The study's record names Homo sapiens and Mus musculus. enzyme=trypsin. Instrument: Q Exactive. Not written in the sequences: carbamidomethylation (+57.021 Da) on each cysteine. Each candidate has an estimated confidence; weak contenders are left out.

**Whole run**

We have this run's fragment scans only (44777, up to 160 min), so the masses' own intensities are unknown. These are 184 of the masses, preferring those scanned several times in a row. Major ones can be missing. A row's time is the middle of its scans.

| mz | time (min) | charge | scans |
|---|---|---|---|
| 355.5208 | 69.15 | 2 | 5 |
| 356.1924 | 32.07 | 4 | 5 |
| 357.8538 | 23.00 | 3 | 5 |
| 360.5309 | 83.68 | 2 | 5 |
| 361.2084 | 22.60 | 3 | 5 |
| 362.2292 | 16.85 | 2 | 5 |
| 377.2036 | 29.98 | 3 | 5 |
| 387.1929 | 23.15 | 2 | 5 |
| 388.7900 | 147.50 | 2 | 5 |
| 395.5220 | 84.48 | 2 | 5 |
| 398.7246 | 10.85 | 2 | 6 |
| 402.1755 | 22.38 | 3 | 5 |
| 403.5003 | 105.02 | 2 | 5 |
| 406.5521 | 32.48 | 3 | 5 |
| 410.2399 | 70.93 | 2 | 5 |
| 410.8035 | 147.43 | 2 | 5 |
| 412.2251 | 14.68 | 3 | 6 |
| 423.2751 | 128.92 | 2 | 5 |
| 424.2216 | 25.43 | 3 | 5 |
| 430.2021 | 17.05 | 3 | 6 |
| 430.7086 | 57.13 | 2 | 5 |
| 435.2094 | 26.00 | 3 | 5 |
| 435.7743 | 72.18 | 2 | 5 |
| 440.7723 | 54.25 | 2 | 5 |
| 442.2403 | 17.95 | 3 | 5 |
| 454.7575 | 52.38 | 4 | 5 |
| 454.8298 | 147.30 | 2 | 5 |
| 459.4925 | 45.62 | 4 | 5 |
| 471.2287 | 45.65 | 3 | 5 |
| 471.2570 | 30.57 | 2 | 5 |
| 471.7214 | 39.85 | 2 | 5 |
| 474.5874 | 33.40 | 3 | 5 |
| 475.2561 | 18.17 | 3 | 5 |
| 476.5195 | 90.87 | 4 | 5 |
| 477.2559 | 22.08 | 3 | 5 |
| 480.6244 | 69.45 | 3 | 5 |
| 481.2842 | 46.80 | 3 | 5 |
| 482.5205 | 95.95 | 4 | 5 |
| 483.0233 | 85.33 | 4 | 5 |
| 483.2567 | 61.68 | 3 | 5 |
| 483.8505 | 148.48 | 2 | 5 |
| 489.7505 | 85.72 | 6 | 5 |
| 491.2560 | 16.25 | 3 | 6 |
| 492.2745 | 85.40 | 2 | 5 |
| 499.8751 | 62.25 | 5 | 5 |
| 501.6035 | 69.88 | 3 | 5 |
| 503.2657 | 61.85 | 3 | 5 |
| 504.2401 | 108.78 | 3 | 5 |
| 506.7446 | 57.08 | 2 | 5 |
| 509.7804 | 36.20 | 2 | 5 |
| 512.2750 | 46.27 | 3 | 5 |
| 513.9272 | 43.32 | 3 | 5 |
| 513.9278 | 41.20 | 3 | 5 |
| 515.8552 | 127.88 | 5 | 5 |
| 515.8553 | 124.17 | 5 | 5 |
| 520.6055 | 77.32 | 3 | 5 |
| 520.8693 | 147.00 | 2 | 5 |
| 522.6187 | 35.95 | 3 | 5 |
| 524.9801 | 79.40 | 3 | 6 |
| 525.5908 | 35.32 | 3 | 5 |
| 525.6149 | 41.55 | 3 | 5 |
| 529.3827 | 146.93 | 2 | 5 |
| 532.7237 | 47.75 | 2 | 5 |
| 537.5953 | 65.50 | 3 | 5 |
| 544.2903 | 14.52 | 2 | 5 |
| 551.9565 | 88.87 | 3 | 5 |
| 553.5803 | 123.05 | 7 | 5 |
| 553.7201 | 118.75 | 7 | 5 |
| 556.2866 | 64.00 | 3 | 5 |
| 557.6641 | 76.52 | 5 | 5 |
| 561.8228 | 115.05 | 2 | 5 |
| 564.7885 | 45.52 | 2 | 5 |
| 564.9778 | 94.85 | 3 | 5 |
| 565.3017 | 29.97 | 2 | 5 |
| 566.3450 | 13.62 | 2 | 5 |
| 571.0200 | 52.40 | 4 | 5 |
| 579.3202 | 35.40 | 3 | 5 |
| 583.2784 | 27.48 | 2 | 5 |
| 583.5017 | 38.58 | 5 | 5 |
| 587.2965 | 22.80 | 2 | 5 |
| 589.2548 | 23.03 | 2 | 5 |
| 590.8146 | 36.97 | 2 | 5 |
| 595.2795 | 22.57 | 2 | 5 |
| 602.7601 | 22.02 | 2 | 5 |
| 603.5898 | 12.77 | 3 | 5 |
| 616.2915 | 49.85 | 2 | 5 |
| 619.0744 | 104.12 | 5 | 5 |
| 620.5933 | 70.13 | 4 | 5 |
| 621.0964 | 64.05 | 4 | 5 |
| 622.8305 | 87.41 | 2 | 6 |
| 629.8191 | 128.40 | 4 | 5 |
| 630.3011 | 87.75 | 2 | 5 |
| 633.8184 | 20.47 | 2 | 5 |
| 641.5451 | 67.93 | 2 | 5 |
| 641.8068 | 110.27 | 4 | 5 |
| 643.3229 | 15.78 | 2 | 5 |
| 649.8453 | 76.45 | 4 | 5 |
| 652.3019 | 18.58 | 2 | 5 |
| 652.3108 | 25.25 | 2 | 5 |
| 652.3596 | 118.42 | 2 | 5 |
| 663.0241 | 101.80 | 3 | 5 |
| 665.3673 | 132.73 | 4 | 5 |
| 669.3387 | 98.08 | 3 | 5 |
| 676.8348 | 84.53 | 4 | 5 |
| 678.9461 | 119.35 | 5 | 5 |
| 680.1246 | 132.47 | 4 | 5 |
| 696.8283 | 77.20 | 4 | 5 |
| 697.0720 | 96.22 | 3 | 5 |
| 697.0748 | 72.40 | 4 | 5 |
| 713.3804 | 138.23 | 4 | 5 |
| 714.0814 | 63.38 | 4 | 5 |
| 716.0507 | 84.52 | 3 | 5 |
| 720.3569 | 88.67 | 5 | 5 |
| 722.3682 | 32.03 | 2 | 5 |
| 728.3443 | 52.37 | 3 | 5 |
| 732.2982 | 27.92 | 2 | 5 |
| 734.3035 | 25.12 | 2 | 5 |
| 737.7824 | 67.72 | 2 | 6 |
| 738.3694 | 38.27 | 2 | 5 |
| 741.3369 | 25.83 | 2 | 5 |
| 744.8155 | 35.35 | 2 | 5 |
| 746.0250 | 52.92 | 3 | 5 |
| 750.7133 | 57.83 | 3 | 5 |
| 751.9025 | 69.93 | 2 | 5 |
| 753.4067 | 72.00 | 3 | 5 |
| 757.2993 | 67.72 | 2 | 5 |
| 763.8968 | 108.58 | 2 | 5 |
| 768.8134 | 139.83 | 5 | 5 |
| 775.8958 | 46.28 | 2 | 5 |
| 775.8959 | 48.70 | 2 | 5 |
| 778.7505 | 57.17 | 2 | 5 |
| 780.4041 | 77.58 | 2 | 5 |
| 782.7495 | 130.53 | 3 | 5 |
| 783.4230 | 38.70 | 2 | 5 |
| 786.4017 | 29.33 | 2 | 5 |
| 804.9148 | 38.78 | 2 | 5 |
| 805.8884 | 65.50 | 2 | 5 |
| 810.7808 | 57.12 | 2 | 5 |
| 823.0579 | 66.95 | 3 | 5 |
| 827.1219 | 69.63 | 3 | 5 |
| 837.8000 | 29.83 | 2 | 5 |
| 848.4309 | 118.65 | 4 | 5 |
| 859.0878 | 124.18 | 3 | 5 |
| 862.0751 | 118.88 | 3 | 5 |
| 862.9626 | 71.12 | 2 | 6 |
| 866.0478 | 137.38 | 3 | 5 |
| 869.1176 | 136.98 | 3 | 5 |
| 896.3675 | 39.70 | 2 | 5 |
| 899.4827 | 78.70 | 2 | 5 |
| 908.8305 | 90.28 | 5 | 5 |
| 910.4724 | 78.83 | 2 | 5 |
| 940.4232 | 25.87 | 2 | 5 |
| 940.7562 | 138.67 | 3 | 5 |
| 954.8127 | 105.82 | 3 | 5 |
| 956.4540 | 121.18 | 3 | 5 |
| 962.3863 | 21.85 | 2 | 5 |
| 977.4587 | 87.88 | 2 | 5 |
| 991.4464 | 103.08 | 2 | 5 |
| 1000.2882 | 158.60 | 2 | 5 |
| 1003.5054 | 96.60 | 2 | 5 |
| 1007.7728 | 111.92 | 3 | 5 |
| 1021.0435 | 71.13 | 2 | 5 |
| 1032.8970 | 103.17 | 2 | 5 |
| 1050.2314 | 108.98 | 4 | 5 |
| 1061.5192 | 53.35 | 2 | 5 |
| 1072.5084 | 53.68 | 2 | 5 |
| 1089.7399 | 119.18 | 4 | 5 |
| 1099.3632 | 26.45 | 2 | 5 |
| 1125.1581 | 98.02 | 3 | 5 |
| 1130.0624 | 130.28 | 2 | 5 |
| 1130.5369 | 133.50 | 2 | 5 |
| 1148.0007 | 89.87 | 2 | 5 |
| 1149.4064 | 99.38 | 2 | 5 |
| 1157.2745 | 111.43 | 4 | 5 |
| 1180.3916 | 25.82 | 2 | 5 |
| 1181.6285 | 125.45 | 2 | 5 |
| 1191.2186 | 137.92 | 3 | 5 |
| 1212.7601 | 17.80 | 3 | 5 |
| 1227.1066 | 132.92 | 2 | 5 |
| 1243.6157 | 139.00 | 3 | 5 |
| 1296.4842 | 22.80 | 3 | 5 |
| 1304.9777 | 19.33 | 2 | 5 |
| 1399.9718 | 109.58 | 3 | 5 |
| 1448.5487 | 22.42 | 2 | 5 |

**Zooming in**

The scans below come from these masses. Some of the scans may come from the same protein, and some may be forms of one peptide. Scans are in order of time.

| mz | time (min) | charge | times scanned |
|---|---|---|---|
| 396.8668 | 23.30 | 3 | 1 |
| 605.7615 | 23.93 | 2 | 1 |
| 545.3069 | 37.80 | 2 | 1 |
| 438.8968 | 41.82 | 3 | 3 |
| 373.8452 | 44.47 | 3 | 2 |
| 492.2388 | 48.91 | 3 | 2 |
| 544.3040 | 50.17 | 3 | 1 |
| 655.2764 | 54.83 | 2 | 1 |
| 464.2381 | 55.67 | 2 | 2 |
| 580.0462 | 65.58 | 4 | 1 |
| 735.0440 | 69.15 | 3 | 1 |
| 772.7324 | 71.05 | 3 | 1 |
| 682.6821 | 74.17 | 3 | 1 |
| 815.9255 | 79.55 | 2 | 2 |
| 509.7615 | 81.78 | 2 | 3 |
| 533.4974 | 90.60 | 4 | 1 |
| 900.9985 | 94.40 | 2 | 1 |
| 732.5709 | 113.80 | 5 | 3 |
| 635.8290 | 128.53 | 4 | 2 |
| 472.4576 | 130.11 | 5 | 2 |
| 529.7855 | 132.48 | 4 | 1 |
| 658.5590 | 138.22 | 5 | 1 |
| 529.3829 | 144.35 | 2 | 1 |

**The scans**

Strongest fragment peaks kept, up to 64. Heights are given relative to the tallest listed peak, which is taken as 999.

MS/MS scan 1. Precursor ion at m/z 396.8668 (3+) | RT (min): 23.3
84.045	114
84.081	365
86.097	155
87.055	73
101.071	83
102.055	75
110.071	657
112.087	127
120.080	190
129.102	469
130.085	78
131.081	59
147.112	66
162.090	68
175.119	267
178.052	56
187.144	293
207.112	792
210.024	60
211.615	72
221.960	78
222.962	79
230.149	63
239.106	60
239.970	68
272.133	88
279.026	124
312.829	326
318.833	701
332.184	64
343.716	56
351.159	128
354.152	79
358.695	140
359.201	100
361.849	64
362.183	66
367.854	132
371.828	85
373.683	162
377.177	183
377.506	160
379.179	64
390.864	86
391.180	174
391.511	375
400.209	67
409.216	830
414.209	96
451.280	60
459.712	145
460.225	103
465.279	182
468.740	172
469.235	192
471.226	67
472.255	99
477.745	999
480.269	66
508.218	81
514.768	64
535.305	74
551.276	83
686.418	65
Annotated peaks:
ion	m/z
y1	175.119
y3	359.201
y6^2	358.695
y7^2	409.216
y8^2	477.745
y8^3	318.833
y9^2	551.276
y9^3	367.854
y7-H2O^2	400.209
y8-H2O^2	468.740
y8-NH3^2	469.235
b3-H2O	354.152
a2	207.112
precursor-H2O^3	390.864
Imm-N	87.055
Imm-H	110.071
Imm-R-NH3	112.087
Imm-F	120.080
Assignment: SFHTSRNPSR (0.99)
From: Dual specificity protein kinase CLK3 (CLK3, P49761, Homo sapiens)

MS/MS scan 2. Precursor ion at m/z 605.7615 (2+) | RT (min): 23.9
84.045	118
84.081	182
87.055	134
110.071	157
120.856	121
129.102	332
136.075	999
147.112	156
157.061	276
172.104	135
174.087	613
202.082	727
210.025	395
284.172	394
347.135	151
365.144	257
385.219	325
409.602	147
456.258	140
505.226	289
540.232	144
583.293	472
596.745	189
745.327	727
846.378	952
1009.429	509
Annotated peaks: no ion series assigned
Assignment: no reliable match

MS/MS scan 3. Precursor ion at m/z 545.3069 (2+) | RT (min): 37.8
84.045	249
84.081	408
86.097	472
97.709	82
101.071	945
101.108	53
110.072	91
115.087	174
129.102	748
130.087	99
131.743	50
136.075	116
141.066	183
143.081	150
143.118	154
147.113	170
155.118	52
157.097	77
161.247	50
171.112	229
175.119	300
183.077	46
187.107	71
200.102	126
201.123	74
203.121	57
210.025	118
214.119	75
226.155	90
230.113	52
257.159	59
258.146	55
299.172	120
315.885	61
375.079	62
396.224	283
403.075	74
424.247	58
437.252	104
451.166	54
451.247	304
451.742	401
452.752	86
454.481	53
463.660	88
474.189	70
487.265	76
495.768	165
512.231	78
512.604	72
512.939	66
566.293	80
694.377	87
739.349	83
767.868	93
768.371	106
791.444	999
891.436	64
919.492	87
Annotated peaks:
ion	m/z
y1	175.119
y3	437.252
y4	566.293
y5	694.377
y6	791.444
y7	919.492
y8^2	495.768
b2	171.112
b3	299.172
b4	396.224
y7-H2O^2	451.247
y7-NH3^2	451.742
y8-NH3^2	487.265
a2	143.118
Imm-E-H2O	84.045
Imm-K-NH3	84.081
Imm-Q	101.071
Imm-K	101.108
Imm-Y	136.075
Assignment: VAQPKEVYR (0.99)
From: Heterogeneous nuclear ribonucleoprotein D-like (HNRNPDL, O14979, Homo sapiens)

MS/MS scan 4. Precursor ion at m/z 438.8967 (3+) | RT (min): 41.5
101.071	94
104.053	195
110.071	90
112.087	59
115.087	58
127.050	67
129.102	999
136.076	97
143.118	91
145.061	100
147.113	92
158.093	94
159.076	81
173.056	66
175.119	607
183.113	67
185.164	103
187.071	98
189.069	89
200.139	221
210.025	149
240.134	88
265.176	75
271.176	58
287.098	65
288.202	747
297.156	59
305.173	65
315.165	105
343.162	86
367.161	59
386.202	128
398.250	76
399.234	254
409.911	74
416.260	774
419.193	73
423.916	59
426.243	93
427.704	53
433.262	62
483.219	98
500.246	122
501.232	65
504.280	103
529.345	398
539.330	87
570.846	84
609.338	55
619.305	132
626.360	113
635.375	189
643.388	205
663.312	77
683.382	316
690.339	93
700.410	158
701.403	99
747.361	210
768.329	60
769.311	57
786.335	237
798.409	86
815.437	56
Annotated peaks:
ion	m/z
y1	175.119
y2	288.202
y3	416.260
y4	529.345
y4^2	265.176
y5	643.388
y6	700.410
y7	815.437
b2	200.139
b3	315.165
b4	386.202
b5	500.246
b8	786.335
y1-NH3	158.093
y2-NH3	271.176
y3-H2O	398.250
y3-NH3	399.234
y5-NH3	626.360
y6-NH3	683.382
y7-NH3	798.409
b2-NH3	183.113
b3-H2O	297.156
b5-NH3	483.219
b8-H2O	768.329
b8-NH3	769.311
internal N[+0.9840]G-CO	145.061
internal DA-CO	159.076
internal N[+0.9840]G	173.056
internal DA	187.071
internal NN[+0.9840]G	287.098
Imm-Q	101.071
Imm-R-NH3	112.087
Assignment: AKDANN[+0.9840]GNLQLR (0.98)
From: Lupus La protein (SSB, P05455, Homo sapiens)

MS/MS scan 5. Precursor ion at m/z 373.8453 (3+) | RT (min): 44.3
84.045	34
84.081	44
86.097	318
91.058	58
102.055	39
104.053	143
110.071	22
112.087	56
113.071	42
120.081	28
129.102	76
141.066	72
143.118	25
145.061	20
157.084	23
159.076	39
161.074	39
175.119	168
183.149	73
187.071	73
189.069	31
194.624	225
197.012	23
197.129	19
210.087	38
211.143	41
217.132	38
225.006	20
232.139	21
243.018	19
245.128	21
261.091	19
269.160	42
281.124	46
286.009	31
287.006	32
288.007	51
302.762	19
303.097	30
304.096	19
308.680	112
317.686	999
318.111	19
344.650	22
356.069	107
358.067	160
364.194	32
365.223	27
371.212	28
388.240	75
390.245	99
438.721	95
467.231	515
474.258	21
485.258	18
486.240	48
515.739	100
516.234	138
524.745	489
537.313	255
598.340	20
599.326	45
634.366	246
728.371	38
Annotated peaks:
ion	m/z
y1	175.119
y3	388.240
y3^2	194.624
y5^2	308.680
y7^2	438.721
y8^2	467.231
y9^2	524.745
b2	187.071
y3-NH3	371.212
y4-H2O	485.258
y4-NH3	486.240
y5-H2O	598.340
y5-NH3	599.326
y6-NH3	728.371
y6-H2O^2	364.194
y9-H2O^2	515.739
y9-NH3^2	516.234
a2	159.076
internal GM-CO	161.074
internal GM	189.069
internal ME	261.091
internal N[+0.9840]GM	304.096
internal GME	318.111
Imm-E-H2O	84.045
Imm-L/I	86.097
Imm-E	102.055
Imm-M	104.053
Imm-R-NH3	112.087
Assignment: AN[+0.9840]GMELDGRR (0.99)
From: Transformer-2 protein homolog beta (TRA2B, P62995, Homo sapiens) (or a close relative)

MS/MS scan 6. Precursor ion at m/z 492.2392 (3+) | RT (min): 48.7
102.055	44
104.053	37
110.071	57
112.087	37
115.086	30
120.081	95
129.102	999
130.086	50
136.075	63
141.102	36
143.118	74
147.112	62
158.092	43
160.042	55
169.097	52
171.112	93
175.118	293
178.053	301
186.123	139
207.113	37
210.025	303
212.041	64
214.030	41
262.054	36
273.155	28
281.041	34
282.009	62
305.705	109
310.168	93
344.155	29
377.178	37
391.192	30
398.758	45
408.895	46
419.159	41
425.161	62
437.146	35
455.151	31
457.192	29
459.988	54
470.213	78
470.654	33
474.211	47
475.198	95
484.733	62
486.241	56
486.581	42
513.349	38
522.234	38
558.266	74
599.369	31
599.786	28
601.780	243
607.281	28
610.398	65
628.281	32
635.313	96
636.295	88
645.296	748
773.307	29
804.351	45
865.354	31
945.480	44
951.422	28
Annotated peaks:
ion	m/z
y1	175.118
y6^2	310.168
y9^2	484.733
y10^2	558.266
y11^2	601.780
y12^2	645.296
b2	186.123
b3	273.155
b12^2	607.281
y1-NH3	158.092
y8-NH3	804.351
y9-NH3	951.422
y12-H2O^2	636.295
b2-NH3	169.097
precursor-H2O^3	486.241
Imm-R-NH3	112.087
Imm-F	120.081
Assignment: GKSSFFSDRGSGSR (0.99)
From: ATP-dependent RNA helicase DDX3X (DDX3X, O00571, Homo sapiens)

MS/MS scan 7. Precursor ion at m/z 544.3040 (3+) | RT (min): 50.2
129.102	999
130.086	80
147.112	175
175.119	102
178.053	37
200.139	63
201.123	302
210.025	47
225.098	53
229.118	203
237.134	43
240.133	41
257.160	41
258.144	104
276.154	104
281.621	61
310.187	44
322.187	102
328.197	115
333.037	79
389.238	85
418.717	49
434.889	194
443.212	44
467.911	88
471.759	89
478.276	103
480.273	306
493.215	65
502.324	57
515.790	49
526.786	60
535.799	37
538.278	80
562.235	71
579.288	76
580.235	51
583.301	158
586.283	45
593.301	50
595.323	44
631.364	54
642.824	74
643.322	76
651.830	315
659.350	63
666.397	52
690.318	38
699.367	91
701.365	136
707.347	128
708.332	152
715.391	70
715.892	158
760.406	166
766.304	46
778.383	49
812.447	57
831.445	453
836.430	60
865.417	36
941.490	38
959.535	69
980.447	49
Annotated peaks:
ion	m/z
y1	147.112
y6	760.406
y7	831.445
y12^2	715.391
b2	200.139
b6	699.367
y1-H2O	129.102
y1-NH3	130.086
y12^2 M+1	715.892
Assignment: KALEQEVAQLEKDK isolated at M+2 (0.60)
From: Protein Daple (CCDC88C, Q9P219, Homo sapiens), if the peptide is right

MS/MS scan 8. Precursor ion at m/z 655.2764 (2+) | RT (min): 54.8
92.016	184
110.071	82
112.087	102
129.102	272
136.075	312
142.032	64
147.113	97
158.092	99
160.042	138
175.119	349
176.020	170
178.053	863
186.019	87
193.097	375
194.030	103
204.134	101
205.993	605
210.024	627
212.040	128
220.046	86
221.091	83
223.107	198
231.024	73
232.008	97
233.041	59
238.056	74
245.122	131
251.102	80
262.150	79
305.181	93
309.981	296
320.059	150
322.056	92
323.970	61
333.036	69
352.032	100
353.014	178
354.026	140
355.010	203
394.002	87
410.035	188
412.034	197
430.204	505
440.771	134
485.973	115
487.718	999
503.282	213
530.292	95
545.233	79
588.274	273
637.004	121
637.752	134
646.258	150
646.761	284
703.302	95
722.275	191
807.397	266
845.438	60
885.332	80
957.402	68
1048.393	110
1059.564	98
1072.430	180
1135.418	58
Annotated peaks:
ion	m/z
y1	175.119
y2	262.150
y4	588.274
y5	703.302
y6^2	430.204
y7^2	487.718
y8^2	545.233
b2	221.091
b6	722.275
b7	885.332
b8	1048.393
b9	1135.418
y1-NH3	158.092
y2-NH3	245.122
y7-NH3	957.402
y8-NH3	1072.430
a2	193.097
precursor-NH3^2	646.761
Imm-R-NH3	112.087
Imm-Y	136.075
Assignment: GYDDRDYYSR (0.99)
From: Transformer-2 protein homolog beta (TRA2B, P62995, Homo sapiens)

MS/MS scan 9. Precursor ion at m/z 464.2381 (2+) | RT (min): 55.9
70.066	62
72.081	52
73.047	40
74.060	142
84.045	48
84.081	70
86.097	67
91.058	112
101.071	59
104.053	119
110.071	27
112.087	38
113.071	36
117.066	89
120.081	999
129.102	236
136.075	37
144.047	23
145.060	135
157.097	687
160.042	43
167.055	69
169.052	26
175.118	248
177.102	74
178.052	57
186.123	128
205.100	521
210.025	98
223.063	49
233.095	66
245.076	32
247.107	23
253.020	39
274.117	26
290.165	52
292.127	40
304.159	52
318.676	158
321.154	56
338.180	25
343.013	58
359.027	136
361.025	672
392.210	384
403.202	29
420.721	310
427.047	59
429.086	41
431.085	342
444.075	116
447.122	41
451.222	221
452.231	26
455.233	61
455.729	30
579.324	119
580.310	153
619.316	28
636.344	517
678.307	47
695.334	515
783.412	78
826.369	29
Annotated peaks:
ion	m/z
y1	175.118
y2	304.159
y4	579.324
y4^2	290.165
y5	636.344
y5^2	318.676
y6	783.412
y6^2	392.210
y7^2	420.721
b2	145.060
b3	292.127
y5-NH3	619.316
b3-H2O	274.117
a2	117.066
precursor-H2O^2	455.233
Imm-E-H2O	84.045
Imm-K-NH3	84.081
Imm-R-NH3	112.087
Imm-F	120.081
Assignment: SGFGKFER (0.99)
From: ATP-dependent RNA helicase DDX3X (DDX3X, O00571, Homo sapiens) (or a close relative)

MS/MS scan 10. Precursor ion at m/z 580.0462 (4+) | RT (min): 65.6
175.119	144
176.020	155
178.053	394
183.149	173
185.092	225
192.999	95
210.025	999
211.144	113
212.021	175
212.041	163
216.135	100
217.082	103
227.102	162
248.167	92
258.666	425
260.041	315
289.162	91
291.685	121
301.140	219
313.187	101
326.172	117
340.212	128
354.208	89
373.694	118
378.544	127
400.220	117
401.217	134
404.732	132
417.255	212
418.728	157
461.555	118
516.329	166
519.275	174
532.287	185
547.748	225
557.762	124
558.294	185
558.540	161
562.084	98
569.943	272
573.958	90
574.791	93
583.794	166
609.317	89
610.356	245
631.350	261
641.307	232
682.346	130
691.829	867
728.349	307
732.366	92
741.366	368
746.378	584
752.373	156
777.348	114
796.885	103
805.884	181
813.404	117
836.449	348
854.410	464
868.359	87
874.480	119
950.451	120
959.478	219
Annotated peaks:
ion	m/z
y1	175.119
y2	289.162
y3	417.255
y4	516.329
y4^2	258.666
y5	631.350
y6	746.378
y6^2	373.694
y7	874.480
y8^2	519.275
y9^2	583.794
y10^2	641.307
y11^2	691.829
y11^3	461.555
y12^2	741.366
y13^2	805.884
y14^2	854.410
y14^3	569.943
y16^2	959.478
b2	185.092
b4	400.220
b6	610.356
b7^2	354.208
b8	836.449
b8^2	418.728
y9-H2O^2	574.791
y12-H2O^2	732.366
y13-H2O^2	796.885
internal PL-CO	183.149
internal PL	211.144
internal SK	216.135
internal TD	217.082
internal PE	227.102
internal PSK	313.187
internal PEV	326.172
Assignment: SPSKPLPEVTDEYKN[+0.9840]DVKNR (0.99)
From: Lupus La protein (SSB, P05455, Homo sapiens)

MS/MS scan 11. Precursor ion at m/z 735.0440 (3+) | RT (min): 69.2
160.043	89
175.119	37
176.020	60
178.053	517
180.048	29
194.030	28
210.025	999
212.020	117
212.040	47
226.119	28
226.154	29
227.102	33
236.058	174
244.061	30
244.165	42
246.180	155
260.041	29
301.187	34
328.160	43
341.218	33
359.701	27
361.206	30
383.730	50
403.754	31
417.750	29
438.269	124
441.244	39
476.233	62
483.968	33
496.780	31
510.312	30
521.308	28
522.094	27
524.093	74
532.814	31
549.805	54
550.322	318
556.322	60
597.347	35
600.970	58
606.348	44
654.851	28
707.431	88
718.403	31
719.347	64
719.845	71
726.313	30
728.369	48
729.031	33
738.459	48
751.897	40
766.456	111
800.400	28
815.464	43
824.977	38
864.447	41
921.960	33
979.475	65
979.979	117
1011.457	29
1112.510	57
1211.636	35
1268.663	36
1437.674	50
Annotated peaks:
ion	m/z
y2	246.180
y3	361.206
y4	476.233
y8	1011.457
y9	1112.510
y12	1437.674
y12^2	719.347
b5	556.322
b7	766.456
b7^2	383.730
b9^2	496.780
b14^2	800.400
b15^2	864.447
b16^2	921.960
b17^2	979.475
a7	738.459
precursor-H2O^3	729.031
y12^2 M+1	719.845
b17^2 M+1	979.979
Assignment: RSPSKPLPEVTDEYKN[+0.9840]DVK (0.99)
From: Lupus La protein (SSB, P05455, Homo sapiens)

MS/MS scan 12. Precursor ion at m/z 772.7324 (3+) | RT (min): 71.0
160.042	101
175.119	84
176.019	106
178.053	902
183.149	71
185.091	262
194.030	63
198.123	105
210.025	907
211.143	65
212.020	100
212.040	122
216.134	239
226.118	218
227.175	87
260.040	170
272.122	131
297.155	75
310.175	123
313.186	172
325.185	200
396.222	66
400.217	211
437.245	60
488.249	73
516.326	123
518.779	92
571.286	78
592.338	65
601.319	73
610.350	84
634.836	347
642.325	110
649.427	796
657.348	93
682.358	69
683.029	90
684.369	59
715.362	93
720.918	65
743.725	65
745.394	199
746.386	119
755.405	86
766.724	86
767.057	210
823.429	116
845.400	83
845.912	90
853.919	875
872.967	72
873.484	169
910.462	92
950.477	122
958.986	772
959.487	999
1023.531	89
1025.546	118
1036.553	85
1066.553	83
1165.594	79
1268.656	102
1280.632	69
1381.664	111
Compared with scan 10, the neutral mass is about 0.98 Da lighter. Recurring here: scan 10's b2, b4, b6, y1 and y4. Moved by the same mass, divided by the ion's charge: scan 10's y6 to 745.394, y7 to 873.484, y14^2 to 853.919, y16^2 to 958.986.
Annotated peaks:
ion	m/z
y1	175.119
y4	516.326
y6	745.394
y7	873.484
y7^2	437.245
y9	1165.594
y11	1381.664
y14^2	853.919
y15^2	910.462
y16^2	958.986
y17^3	682.358
y18^2	1066.553
b2	185.091
b3	272.122
b4	400.217
b6	610.350
b10	1036.553
b10^2	518.779
b12	1280.632
b17^2	950.477
y14-NH3^2	845.400
b6-H2O	592.338
precursor-H2O^3	766.724
precursor-NH3^3	767.057
internal PSK	313.186
y16^2 M+1	959.487
Assignment: SPSKPLPEVTDEYKNDVKNR (0.99)
From: Lupus La protein (SSB, P05455, Homo sapiens)

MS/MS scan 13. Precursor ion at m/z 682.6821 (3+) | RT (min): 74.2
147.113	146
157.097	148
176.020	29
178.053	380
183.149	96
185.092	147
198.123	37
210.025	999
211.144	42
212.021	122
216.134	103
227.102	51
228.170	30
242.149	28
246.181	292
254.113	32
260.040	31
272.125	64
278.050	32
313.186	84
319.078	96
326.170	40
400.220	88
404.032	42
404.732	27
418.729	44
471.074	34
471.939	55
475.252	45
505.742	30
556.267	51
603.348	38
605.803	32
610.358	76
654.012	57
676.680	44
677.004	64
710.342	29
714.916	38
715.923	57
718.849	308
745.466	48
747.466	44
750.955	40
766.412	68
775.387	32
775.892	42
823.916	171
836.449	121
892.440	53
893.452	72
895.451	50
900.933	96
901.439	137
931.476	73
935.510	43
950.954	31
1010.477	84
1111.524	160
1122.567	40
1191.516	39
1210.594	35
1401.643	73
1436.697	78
Against scan 12, the neutral mass is about 270.15 Da lighter. The peaks in common include that scan's b2, b3, b4 and b6. Moved by the same mass: scan 12's y4 to 246.181 (y2 here), y6 to 475.252 (y4 here), y7 to 603.348 (y5 here), y9 to 895.451 (y7 here), y11 to 1111.524 (y9 here).
Annotated peaks:
ion	m/z
y1	147.113
y2	246.181
y4	475.252
y5	603.348
y6	766.412
y7	895.451
y8	1010.477
y8^2	505.742
y9	1111.524
y9^2	556.267
y10	1210.594
y10^2	605.803
y12	1436.697
y12^2	718.849
y13^2	775.387
y14^2	823.916
y16^2	931.476
b2	185.092
b3	272.125
b4	400.220
b6	610.358
b8	836.449
b8^2	418.729
b9	935.510
b16^2	900.933
y2-H2O	228.170
y12-NH3^2	710.342
b3-H2O	254.113
a2	157.097
precursor-H2O^3	676.680
precursor-NH3^3	677.004
internal PL-CO	183.149
internal SK-H2O	198.123
internal PL	211.144
internal SK	216.134
internal PE	227.102
internal PSK	313.186
internal PEV	326.170
y13^2 M+1	775.892
b16^2 M+1	901.439
Assignment: SPSKPLPEVTDEYKNDVK (0.99)
From: Lupus La protein (SSB, P05455, Homo sapiens)

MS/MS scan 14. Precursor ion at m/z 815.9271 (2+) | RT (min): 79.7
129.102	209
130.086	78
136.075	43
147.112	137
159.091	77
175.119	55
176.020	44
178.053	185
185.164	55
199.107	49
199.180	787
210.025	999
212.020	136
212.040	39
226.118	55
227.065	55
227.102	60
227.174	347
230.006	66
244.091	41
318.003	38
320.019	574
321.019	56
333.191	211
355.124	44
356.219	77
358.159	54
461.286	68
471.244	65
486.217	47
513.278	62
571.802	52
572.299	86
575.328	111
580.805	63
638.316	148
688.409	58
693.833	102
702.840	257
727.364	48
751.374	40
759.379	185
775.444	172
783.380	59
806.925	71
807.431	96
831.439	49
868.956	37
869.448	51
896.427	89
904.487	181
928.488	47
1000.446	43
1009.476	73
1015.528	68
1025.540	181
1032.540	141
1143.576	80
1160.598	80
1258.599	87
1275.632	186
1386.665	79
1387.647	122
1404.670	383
Annotated peaks:
ion	m/z
y1	147.112
y2	333.191
y3	461.286
y4	575.328
y5	688.409
y6	775.444
y7	904.487
y8	1032.540
y9	1160.598
y9^2	580.805
y10	1275.632
y10^2	638.316
y11	1404.670
y11^2	702.840
y12^2	759.379
b2	227.174
b3	356.219
b4	471.244
b6	727.364
y1-H2O	129.102
y1-NH3	130.086
y8-NH3	1015.528
y9-NH3	1143.576
y9-H2O^2	571.802
y10-NH3	1258.599
y11-H2O	1386.665
y11-NH3	1387.647
y11-H2O^2	693.833
a2	199.180
precursor-H2O^2	806.925
internal DQ	244.091
internal IED	358.159
internal IEDQ	486.217
Imm-W	159.091
precursor-H2O^2 M+1	807.431
Assignment: IIEDQQESLNKWK (0.99)
From: Lupus La protein (SSB, P05455, Homo sapiens)

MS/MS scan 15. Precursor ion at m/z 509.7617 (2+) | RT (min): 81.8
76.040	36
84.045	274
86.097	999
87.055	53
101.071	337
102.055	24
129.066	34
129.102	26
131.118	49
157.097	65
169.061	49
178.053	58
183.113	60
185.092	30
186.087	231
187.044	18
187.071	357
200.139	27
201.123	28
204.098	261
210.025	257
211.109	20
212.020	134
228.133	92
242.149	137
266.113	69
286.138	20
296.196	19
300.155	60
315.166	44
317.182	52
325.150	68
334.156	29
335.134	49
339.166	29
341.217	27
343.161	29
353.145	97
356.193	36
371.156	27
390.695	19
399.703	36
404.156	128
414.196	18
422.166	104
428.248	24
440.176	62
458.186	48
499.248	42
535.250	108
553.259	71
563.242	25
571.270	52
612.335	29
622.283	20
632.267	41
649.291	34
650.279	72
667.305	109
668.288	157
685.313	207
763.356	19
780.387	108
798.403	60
Annotated peaks: no ion series assigned
Assignment: unassigned

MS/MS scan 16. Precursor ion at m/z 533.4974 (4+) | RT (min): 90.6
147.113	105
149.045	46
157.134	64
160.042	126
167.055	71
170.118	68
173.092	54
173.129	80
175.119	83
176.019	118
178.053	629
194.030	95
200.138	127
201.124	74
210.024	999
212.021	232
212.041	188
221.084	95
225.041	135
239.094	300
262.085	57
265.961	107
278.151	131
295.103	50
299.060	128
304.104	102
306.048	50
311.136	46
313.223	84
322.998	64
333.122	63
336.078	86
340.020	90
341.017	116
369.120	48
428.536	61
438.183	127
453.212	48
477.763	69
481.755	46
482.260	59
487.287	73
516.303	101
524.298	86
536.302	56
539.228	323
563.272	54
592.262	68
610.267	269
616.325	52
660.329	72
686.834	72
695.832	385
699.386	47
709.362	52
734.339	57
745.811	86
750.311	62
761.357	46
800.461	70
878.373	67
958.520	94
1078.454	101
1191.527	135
Annotated peaks:
ion	m/z
y1	147.113
y2	278.151
y3	438.183
y4	539.228
y5	610.267
y12^2	745.811
b2	200.138
b3	313.223
b12^2	695.832
b13^2	761.357
y5-H2O	592.262
b12-H2O^2	686.834
internal ATC	333.122
Assignment: AKLAEQAERYDDMATCMK (0.99)
From: 14-3-3 protein theta (YWHAQ, P27348, Homo sapiens)

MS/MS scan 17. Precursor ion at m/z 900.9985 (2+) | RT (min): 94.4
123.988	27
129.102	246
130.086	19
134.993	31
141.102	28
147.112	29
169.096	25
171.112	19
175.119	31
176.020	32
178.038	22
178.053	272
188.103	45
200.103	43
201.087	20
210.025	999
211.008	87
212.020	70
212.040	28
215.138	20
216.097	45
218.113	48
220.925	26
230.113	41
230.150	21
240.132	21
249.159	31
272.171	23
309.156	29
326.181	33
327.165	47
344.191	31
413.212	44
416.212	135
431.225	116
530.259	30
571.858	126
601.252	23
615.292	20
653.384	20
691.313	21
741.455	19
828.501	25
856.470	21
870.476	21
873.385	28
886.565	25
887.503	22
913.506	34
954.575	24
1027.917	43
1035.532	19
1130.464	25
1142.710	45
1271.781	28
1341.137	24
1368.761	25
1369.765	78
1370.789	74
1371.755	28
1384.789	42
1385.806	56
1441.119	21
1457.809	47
Annotated peaks:
ion	m/z
y2	218.113
y4	416.212
y13	1370.789
y14	1457.809
b2	216.097
b3	344.191
b4	431.225
b8	887.503
b13	1385.806
b16^2	856.470
y2-H2O	200.103
y2-NH3	201.087
b3-H2O	326.181
b3-NH3	327.165
b4-H2O	413.212
b8-NH3	870.476
b13-NH3	1368.761
a2	188.103
Assignment: NTKSPLFVGKVVN[+0.9840]PTQA (0.35); or NTKSPLFVGKVVNPTQA isolated at M+1 (0.20)
The extra dalton could be deamidation or an isotope peak.
From: Alpha-1-antiproteinase (SERPINA1, P34955, Bos taurus), a common contaminant, if the peptide is right

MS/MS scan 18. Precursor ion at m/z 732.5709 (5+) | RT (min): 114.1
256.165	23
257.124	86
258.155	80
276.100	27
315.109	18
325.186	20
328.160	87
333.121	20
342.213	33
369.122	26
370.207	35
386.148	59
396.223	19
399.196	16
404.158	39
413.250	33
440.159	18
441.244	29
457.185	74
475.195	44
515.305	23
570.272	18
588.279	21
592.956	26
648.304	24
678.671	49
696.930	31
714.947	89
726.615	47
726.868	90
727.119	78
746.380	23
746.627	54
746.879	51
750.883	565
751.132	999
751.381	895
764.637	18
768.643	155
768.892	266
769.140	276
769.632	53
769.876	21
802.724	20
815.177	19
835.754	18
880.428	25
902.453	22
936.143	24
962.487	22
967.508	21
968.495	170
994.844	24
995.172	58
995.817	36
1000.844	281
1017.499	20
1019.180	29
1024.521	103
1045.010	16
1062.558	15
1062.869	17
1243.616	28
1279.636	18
Annotated peaks:
ion	m/z
y4	515.305
y4^2	258.155
y10^2	648.304
y14^3	592.956
y16^2	1017.499
y16^3	678.671
y19^3	802.724
y20^3	835.754
y22^3	902.453
y23^3	936.143
y24^3	968.495
y25^3	1000.844
y26^3	1024.521
b3	276.100
b4	333.121
b5	404.158
b6	475.195
b7	588.279
y14-NH3^2	880.428
b4-H2O	315.109
b5-H2O	386.148
b6-H2O	457.185
b7-H2O	570.272
internal AAI	256.165
internal GGAA	257.124
Assignment: SMGGAAIAPPTSLVEKDKELPRDFPYEEDSRPR (0.90)
From: Splicing factor 45 (RBM17, Q96I25, Homo sapiens)

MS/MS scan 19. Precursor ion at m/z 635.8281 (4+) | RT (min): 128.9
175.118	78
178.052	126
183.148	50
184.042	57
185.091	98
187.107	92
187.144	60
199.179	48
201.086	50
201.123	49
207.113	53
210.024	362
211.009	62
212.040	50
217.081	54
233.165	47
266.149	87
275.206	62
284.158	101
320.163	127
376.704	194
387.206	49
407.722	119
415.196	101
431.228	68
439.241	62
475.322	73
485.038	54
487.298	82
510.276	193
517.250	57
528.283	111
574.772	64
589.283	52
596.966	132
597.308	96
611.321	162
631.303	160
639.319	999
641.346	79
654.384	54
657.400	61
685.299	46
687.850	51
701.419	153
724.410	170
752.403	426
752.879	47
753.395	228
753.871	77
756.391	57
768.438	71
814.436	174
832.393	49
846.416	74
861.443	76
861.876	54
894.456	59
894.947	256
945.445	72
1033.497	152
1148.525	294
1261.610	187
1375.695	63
Annotated peaks:
ion	m/z
y1	175.118
y14^2	753.395
y17^2	894.947
y17^3	596.966
b6	752.403
b6^2	376.704
b11^2	639.319
a6	724.410
Assignment: VYAVYRGPEELGAEPESPPRAPR (0.60)
From: BEN domain-containing protein 5 (Bend5, Q8C6D4, Mus musculus), if the peptide is right

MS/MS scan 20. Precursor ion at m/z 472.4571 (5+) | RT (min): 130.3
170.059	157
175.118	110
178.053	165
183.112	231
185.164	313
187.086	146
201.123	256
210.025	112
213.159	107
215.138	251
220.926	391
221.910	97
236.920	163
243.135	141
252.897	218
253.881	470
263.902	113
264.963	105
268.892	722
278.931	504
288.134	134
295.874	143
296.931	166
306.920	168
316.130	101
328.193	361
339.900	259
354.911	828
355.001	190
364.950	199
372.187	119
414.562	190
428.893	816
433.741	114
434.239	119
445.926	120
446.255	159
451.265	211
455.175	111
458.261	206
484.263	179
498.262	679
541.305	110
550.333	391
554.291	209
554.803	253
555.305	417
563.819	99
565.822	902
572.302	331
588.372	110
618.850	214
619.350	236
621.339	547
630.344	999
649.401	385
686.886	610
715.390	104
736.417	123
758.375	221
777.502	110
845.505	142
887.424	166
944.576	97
Annotated peaks:
ion	m/z
y5	588.372
y7	845.505
y8	944.576
y10^2	565.822
y11^2	630.344
y12^2	686.886
y12^3	458.261
y13^2	736.417
b3	372.187
b5	572.302
b6	758.375
b7	887.424
y11-H2O^2	621.339
b5-H2O	554.291
Assignment: NKEVTWEVLEGEVEKEALKK (0.99)
From: Lupus La protein (SSB, P05455, Homo sapiens)

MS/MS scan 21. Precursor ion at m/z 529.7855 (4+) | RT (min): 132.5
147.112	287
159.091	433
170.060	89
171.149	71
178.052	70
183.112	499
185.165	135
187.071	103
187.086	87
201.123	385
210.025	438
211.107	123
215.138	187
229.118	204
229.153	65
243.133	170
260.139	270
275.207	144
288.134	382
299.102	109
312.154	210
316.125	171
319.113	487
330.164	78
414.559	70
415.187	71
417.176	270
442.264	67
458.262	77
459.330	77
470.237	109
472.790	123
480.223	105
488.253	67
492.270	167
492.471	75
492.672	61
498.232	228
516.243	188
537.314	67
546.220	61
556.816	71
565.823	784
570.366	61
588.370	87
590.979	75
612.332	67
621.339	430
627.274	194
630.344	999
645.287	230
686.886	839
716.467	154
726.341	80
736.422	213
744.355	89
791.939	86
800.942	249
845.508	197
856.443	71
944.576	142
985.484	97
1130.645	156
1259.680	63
Against scan 20, the neutral mass is about 242.14 Da lighter. The peaks in common include scan 20's y5, y7, y8, y10^2, y11^2, y12^2, y12^3 and y13^2. Moved by the same mass: scan 20's b5 to 330.164 (b3 here), b6 to 516.243 (b4 here), b7 to 645.287 (b5 here).
Annotated peaks:
ion	m/z
y1	147.112
y2	275.207
y4	459.330
y5	588.370
y6	716.467
y7	845.508
y8	944.576
y8^2	472.790
y9^2	537.314
y10	1130.645
y10^2	565.823
y11	1259.680
y11^2	630.344
y12^2	686.886
y12^3	458.262
y13^2	736.422
y14^2	800.942
b2	229.118
b3	330.164
b4	516.243
b5	645.287
b6	744.355
y10-H2O^2	556.816
y11-H2O^2	621.339
y14-H2O^2	791.939
b2-H2O	211.107
b3-H2O	312.154
b4-H2O	498.232
b5-H2O	627.274
b6-H2O	726.341
a2	201.123
a4	488.253
internal EG	187.071
internal LE-CO	215.138
internal LE	243.133
internal TW-CO	260.139
internal TW	288.134
internal TWE	417.176
internal KEAL	442.264
Imm-W	159.091
Assignment: EVTWEVLEGEVEKEALKK (0.99)
From: Lupus La protein (SSB, P05455, Homo sapiens)

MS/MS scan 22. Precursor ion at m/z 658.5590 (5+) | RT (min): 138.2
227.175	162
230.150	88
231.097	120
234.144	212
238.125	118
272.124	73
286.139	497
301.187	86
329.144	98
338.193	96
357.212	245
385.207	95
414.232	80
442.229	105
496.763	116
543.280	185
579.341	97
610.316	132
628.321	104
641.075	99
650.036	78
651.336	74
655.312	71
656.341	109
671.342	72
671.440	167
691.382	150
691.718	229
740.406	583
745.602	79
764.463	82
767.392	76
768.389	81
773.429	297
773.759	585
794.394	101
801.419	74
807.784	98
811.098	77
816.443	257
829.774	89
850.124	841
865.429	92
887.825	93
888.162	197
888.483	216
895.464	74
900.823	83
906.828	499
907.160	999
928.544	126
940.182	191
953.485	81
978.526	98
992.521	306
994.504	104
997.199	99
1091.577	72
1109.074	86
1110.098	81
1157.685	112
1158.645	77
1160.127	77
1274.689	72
Annotated peaks:
ion	m/z
y2	234.144
y6	671.440
y8	928.544
y10	1157.685
y10^2	579.341
y14^2	764.463
y19^3	691.382
y20^2	1110.098
y20^3	740.406
y21^3	773.429
y22^3	816.443
y23^2	1274.689
y23^3	850.124
y24^3	887.825
y25^3	906.828
y28^3	997.199
b4	357.212
b7	628.321
b7-H2O	610.316
b10-H2O	953.485
internal GDV	272.124
internal LGD	286.139
internal GDVG	329.144
internal VLGD	385.207
y19^3 M+1	691.718
y21^3 M+1	773.759
y24^3 M+1	888.162
y25^3 M+1	907.160
Assignment: SVLGDVGITEVFSDRADLSGITKEQPLKVSK (0.90)
From: Alpha-1-antiproteinase (SERPINA1, P34955, Bos taurus), a common contaminant

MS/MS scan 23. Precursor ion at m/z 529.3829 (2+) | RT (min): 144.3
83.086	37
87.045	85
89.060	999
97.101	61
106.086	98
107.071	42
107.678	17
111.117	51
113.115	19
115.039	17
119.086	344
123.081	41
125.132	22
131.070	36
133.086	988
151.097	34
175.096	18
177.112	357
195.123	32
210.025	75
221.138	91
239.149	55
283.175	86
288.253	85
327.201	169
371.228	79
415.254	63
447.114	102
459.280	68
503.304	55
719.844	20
Annotated peaks: no ion series assigned
Assignment: unknown

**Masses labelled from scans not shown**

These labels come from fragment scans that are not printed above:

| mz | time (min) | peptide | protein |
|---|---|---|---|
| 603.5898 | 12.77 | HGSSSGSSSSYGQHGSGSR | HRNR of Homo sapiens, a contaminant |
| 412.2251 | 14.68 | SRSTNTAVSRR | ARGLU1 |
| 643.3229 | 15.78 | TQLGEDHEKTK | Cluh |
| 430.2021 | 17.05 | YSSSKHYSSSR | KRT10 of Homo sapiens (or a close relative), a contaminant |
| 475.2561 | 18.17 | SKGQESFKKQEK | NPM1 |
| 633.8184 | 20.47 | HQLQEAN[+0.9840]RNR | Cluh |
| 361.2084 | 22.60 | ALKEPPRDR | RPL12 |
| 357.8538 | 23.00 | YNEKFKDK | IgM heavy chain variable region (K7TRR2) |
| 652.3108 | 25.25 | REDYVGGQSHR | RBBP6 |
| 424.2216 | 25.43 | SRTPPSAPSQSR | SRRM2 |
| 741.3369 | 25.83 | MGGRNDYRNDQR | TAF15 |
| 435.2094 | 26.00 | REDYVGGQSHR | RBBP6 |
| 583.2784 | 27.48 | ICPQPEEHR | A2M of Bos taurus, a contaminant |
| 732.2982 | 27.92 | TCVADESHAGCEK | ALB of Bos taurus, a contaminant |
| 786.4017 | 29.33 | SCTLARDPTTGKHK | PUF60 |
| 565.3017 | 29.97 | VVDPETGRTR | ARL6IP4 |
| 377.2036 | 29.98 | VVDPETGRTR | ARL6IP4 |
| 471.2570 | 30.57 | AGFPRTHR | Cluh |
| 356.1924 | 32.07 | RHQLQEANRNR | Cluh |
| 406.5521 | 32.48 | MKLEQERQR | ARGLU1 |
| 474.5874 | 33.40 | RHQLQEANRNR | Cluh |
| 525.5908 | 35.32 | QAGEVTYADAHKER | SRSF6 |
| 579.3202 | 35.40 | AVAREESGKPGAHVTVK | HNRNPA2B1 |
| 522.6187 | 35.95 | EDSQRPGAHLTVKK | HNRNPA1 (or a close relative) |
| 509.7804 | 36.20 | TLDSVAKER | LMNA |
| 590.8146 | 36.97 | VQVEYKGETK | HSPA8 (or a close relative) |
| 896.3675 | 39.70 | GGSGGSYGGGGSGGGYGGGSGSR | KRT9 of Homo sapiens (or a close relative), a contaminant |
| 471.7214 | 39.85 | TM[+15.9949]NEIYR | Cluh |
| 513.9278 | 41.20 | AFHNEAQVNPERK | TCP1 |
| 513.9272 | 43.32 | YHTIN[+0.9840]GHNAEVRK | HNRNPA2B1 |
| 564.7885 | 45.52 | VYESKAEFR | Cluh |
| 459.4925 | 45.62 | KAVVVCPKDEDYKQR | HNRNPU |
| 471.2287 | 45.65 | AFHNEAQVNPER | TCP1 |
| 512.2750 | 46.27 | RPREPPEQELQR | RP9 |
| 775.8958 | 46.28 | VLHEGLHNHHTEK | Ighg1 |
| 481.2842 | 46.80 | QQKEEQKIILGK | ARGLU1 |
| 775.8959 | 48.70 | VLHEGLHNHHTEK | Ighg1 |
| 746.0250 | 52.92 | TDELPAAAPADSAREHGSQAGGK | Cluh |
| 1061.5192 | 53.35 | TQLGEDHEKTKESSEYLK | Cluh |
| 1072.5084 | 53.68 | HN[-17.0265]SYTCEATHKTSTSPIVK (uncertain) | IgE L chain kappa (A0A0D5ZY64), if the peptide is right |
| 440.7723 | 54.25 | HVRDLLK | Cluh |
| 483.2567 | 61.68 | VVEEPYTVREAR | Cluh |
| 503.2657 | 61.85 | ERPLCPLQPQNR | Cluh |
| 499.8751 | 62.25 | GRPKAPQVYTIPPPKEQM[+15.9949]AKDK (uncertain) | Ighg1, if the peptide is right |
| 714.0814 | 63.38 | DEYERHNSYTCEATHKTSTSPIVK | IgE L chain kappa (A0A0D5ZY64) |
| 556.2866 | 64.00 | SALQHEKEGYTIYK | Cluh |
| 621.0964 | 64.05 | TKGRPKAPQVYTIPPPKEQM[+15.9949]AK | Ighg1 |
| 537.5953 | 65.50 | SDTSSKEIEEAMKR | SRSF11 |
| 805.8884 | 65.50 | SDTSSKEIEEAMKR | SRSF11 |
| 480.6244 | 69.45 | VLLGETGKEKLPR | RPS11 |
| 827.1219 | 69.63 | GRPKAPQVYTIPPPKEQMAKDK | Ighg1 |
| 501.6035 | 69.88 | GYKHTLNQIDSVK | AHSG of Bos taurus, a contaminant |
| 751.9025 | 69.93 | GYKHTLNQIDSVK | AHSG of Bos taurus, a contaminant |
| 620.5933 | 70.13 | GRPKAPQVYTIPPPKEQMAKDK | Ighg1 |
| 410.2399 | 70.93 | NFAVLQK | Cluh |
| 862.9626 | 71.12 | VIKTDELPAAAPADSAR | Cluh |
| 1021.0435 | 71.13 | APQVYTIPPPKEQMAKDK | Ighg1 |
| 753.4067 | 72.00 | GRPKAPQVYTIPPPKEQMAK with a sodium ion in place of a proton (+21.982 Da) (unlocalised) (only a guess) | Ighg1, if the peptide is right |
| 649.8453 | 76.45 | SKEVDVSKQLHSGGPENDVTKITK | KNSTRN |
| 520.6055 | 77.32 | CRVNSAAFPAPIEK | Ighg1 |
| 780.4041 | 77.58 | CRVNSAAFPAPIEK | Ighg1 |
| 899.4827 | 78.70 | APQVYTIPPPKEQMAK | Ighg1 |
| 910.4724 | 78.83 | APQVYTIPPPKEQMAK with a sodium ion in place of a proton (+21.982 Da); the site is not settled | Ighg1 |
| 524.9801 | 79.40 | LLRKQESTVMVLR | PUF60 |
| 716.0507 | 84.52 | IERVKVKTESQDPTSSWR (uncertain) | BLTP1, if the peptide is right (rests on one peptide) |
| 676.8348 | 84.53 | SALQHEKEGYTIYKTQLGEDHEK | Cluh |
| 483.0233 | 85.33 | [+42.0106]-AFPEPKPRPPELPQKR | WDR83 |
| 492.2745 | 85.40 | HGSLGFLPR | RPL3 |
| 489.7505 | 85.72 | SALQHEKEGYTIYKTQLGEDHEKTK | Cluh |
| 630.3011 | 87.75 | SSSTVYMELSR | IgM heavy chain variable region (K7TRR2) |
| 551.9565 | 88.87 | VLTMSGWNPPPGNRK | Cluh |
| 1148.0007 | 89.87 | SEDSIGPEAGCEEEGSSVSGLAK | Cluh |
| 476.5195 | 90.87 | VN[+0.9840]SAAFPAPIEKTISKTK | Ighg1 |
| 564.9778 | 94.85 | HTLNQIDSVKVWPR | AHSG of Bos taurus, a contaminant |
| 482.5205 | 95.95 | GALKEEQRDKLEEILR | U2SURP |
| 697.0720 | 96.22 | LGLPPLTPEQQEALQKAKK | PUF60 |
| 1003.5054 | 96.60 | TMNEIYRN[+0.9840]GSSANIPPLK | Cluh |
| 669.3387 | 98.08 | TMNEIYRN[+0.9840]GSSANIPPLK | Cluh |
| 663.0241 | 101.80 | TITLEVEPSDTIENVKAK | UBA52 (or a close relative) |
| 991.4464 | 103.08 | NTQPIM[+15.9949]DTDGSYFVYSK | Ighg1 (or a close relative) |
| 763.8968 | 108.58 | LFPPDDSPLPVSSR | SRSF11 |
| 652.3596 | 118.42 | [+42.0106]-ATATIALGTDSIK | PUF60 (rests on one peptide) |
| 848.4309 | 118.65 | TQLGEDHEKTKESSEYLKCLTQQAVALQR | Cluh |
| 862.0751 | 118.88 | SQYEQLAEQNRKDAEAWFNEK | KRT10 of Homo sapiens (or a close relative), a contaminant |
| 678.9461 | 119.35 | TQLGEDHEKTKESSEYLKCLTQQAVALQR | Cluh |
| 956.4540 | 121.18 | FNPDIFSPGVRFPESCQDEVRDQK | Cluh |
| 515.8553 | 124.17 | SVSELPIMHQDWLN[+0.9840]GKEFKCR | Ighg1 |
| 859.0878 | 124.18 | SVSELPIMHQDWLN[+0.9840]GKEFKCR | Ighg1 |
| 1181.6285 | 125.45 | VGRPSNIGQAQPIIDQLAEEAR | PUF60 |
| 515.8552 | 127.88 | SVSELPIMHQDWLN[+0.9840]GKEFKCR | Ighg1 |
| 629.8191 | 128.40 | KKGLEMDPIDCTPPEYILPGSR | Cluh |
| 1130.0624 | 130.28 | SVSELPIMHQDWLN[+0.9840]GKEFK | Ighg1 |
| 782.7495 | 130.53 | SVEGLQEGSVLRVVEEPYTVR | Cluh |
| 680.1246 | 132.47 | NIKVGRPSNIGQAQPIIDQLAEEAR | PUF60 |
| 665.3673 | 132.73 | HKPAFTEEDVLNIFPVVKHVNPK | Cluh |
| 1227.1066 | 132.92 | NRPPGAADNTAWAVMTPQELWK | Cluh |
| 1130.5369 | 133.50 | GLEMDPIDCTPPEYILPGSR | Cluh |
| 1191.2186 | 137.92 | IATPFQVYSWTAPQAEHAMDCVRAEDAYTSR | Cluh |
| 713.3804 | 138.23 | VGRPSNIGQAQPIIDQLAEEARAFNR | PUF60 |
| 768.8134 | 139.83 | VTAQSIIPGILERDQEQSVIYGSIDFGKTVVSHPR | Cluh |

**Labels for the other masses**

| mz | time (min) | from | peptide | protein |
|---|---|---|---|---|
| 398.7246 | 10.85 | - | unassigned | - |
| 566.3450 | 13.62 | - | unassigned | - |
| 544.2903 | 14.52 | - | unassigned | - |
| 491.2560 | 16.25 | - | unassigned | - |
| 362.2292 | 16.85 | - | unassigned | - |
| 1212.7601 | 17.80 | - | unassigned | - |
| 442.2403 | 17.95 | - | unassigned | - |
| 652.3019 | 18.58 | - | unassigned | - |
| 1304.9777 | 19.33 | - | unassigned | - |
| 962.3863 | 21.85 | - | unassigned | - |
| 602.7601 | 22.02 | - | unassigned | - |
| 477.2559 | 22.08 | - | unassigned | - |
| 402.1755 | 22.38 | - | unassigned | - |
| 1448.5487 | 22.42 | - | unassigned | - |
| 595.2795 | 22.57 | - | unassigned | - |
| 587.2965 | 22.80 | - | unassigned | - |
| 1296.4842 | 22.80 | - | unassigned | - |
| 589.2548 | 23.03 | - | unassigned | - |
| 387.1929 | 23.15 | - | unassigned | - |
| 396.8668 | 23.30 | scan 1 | SFHTSRNPSR | CLK3 |
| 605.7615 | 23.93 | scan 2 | unassigned | - |
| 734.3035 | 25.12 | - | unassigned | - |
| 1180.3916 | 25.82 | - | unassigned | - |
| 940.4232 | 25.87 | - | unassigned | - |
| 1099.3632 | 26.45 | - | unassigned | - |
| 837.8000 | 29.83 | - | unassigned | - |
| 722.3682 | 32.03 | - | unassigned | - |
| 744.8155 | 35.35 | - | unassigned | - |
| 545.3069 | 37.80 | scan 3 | VAQPKEVYR | HNRNPDL |
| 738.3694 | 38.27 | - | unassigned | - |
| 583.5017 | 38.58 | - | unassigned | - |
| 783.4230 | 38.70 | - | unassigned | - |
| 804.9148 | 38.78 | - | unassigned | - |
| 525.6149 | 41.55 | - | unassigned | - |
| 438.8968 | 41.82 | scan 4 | AKDANN[+0.9840]GNLQLR | SSB |
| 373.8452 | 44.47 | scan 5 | AN[+0.9840]GMELDGRR | TRA2B (or a close relative) |
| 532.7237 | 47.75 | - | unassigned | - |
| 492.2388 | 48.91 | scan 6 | GKSSFFSDRGSGSR | DDX3X |
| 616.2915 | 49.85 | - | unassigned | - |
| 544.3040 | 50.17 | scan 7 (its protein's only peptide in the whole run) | KALEQEVAQLEKDK isolated at M+2 (uncertain) | CCDC88C, if the peptide is right (rests on one peptide) |
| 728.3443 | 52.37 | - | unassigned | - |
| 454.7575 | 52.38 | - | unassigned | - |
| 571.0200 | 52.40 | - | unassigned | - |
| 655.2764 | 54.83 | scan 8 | GYDDRDYYSR | TRA2B |
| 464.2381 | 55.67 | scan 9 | SGFGKFER | DDX3X (or a close relative) |
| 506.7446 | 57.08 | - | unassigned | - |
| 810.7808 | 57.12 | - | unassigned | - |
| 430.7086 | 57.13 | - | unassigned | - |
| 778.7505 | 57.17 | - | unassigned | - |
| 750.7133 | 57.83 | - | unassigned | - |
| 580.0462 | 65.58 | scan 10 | SPSKPLPEVTDEYKN[+0.9840]DVKNR | SSB |
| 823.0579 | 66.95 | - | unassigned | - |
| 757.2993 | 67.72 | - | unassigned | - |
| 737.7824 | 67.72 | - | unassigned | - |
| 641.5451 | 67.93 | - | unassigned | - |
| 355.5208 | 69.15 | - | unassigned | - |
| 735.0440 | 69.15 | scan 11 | RSPSKPLPEVTDEYKN[+0.9840]DVK | SSB |
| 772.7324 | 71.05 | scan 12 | SPSKPLPEVTDEYKNDVKNR | SSB |
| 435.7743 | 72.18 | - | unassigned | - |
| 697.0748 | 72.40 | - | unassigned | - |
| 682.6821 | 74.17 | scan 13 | SPSKPLPEVTDEYKNDVK | SSB |
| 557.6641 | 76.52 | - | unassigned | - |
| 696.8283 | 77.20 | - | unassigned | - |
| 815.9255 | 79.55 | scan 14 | IIEDQQESLNKWK | SSB |
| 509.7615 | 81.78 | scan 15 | unassigned | - |
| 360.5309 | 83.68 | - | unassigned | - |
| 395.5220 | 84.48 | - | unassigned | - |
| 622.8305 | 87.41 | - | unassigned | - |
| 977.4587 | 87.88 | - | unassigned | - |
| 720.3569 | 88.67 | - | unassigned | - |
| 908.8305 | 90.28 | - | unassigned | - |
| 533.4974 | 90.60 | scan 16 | AKLAEQAERYDDMATCMK | YWHAQ |
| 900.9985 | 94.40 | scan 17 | NTKSPLFVGKVVN[+0.9840]PTQA (only a guess) | SERPINA1 of Bos taurus, a contaminant, if the peptide is right |
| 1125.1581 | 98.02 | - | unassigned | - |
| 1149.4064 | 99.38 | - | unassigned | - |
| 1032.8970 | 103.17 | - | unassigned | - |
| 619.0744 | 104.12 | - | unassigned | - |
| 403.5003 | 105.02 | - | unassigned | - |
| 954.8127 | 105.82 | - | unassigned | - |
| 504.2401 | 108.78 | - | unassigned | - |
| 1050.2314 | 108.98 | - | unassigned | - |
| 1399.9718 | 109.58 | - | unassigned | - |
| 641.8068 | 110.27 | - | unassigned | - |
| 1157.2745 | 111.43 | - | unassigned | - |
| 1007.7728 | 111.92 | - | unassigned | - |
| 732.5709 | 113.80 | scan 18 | SMGGAAIAPPTSLVEKDKELPRDFPYEEDSRPR | RBM17 |
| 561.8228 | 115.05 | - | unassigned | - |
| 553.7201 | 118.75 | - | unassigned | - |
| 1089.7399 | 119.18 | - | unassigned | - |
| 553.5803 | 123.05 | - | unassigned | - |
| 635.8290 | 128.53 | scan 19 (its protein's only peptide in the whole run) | VYAVYRGPEELGAEPESPPRAPR (uncertain) | Bend5, if the peptide is right (rests on one peptide) |
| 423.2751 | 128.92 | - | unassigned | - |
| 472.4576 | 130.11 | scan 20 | NKEVTWEVLEGEVEKEALKK | SSB |
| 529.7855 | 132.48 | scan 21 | EVTWEVLEGEVEKEALKK | SSB |
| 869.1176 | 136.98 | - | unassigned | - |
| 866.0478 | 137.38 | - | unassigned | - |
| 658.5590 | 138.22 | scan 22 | SVLGDVGITEVFSDRADLSGITKEQPLKVSK | SERPINA1 of Bos taurus, a contaminant |
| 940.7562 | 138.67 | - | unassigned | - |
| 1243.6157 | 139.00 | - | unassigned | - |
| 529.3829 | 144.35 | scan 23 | unassigned | - |
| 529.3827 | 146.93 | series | probably an ethoxylated polymer, in a series with steps of C2H4O | - |
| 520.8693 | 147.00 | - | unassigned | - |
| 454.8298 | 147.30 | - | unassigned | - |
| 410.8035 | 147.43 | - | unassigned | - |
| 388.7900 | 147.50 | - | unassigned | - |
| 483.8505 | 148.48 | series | probably an ethoxylated polymer, in a series with steps of C2H4O | - |
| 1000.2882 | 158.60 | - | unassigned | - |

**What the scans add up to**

- Scans 4, 10, 11, 12, 13, 14, 20 and 21: 7 peptides of Lupus La protein (SSB, P05455, Homo sapiens). These scans cover residues 91-111 and 286-330 of its 408 residues.
- Scans 5 and 8: 2 peptides of Transformer-2 protein homolog beta (TRA2B, P62995, Homo sapiens). These scans cover residues 179-188 and 229-238 of its 288 residues. 1 of the peptides could also come from a close relative.
- Scans 6 and 9: 2 peptides of ATP-dependent RNA helicase DDX3X (DDX3X, O00571, Homo sapiens). These scans cover residues 80-93 and 114-121 of its 662 residues. 1 of the peptides could also come from a close relative.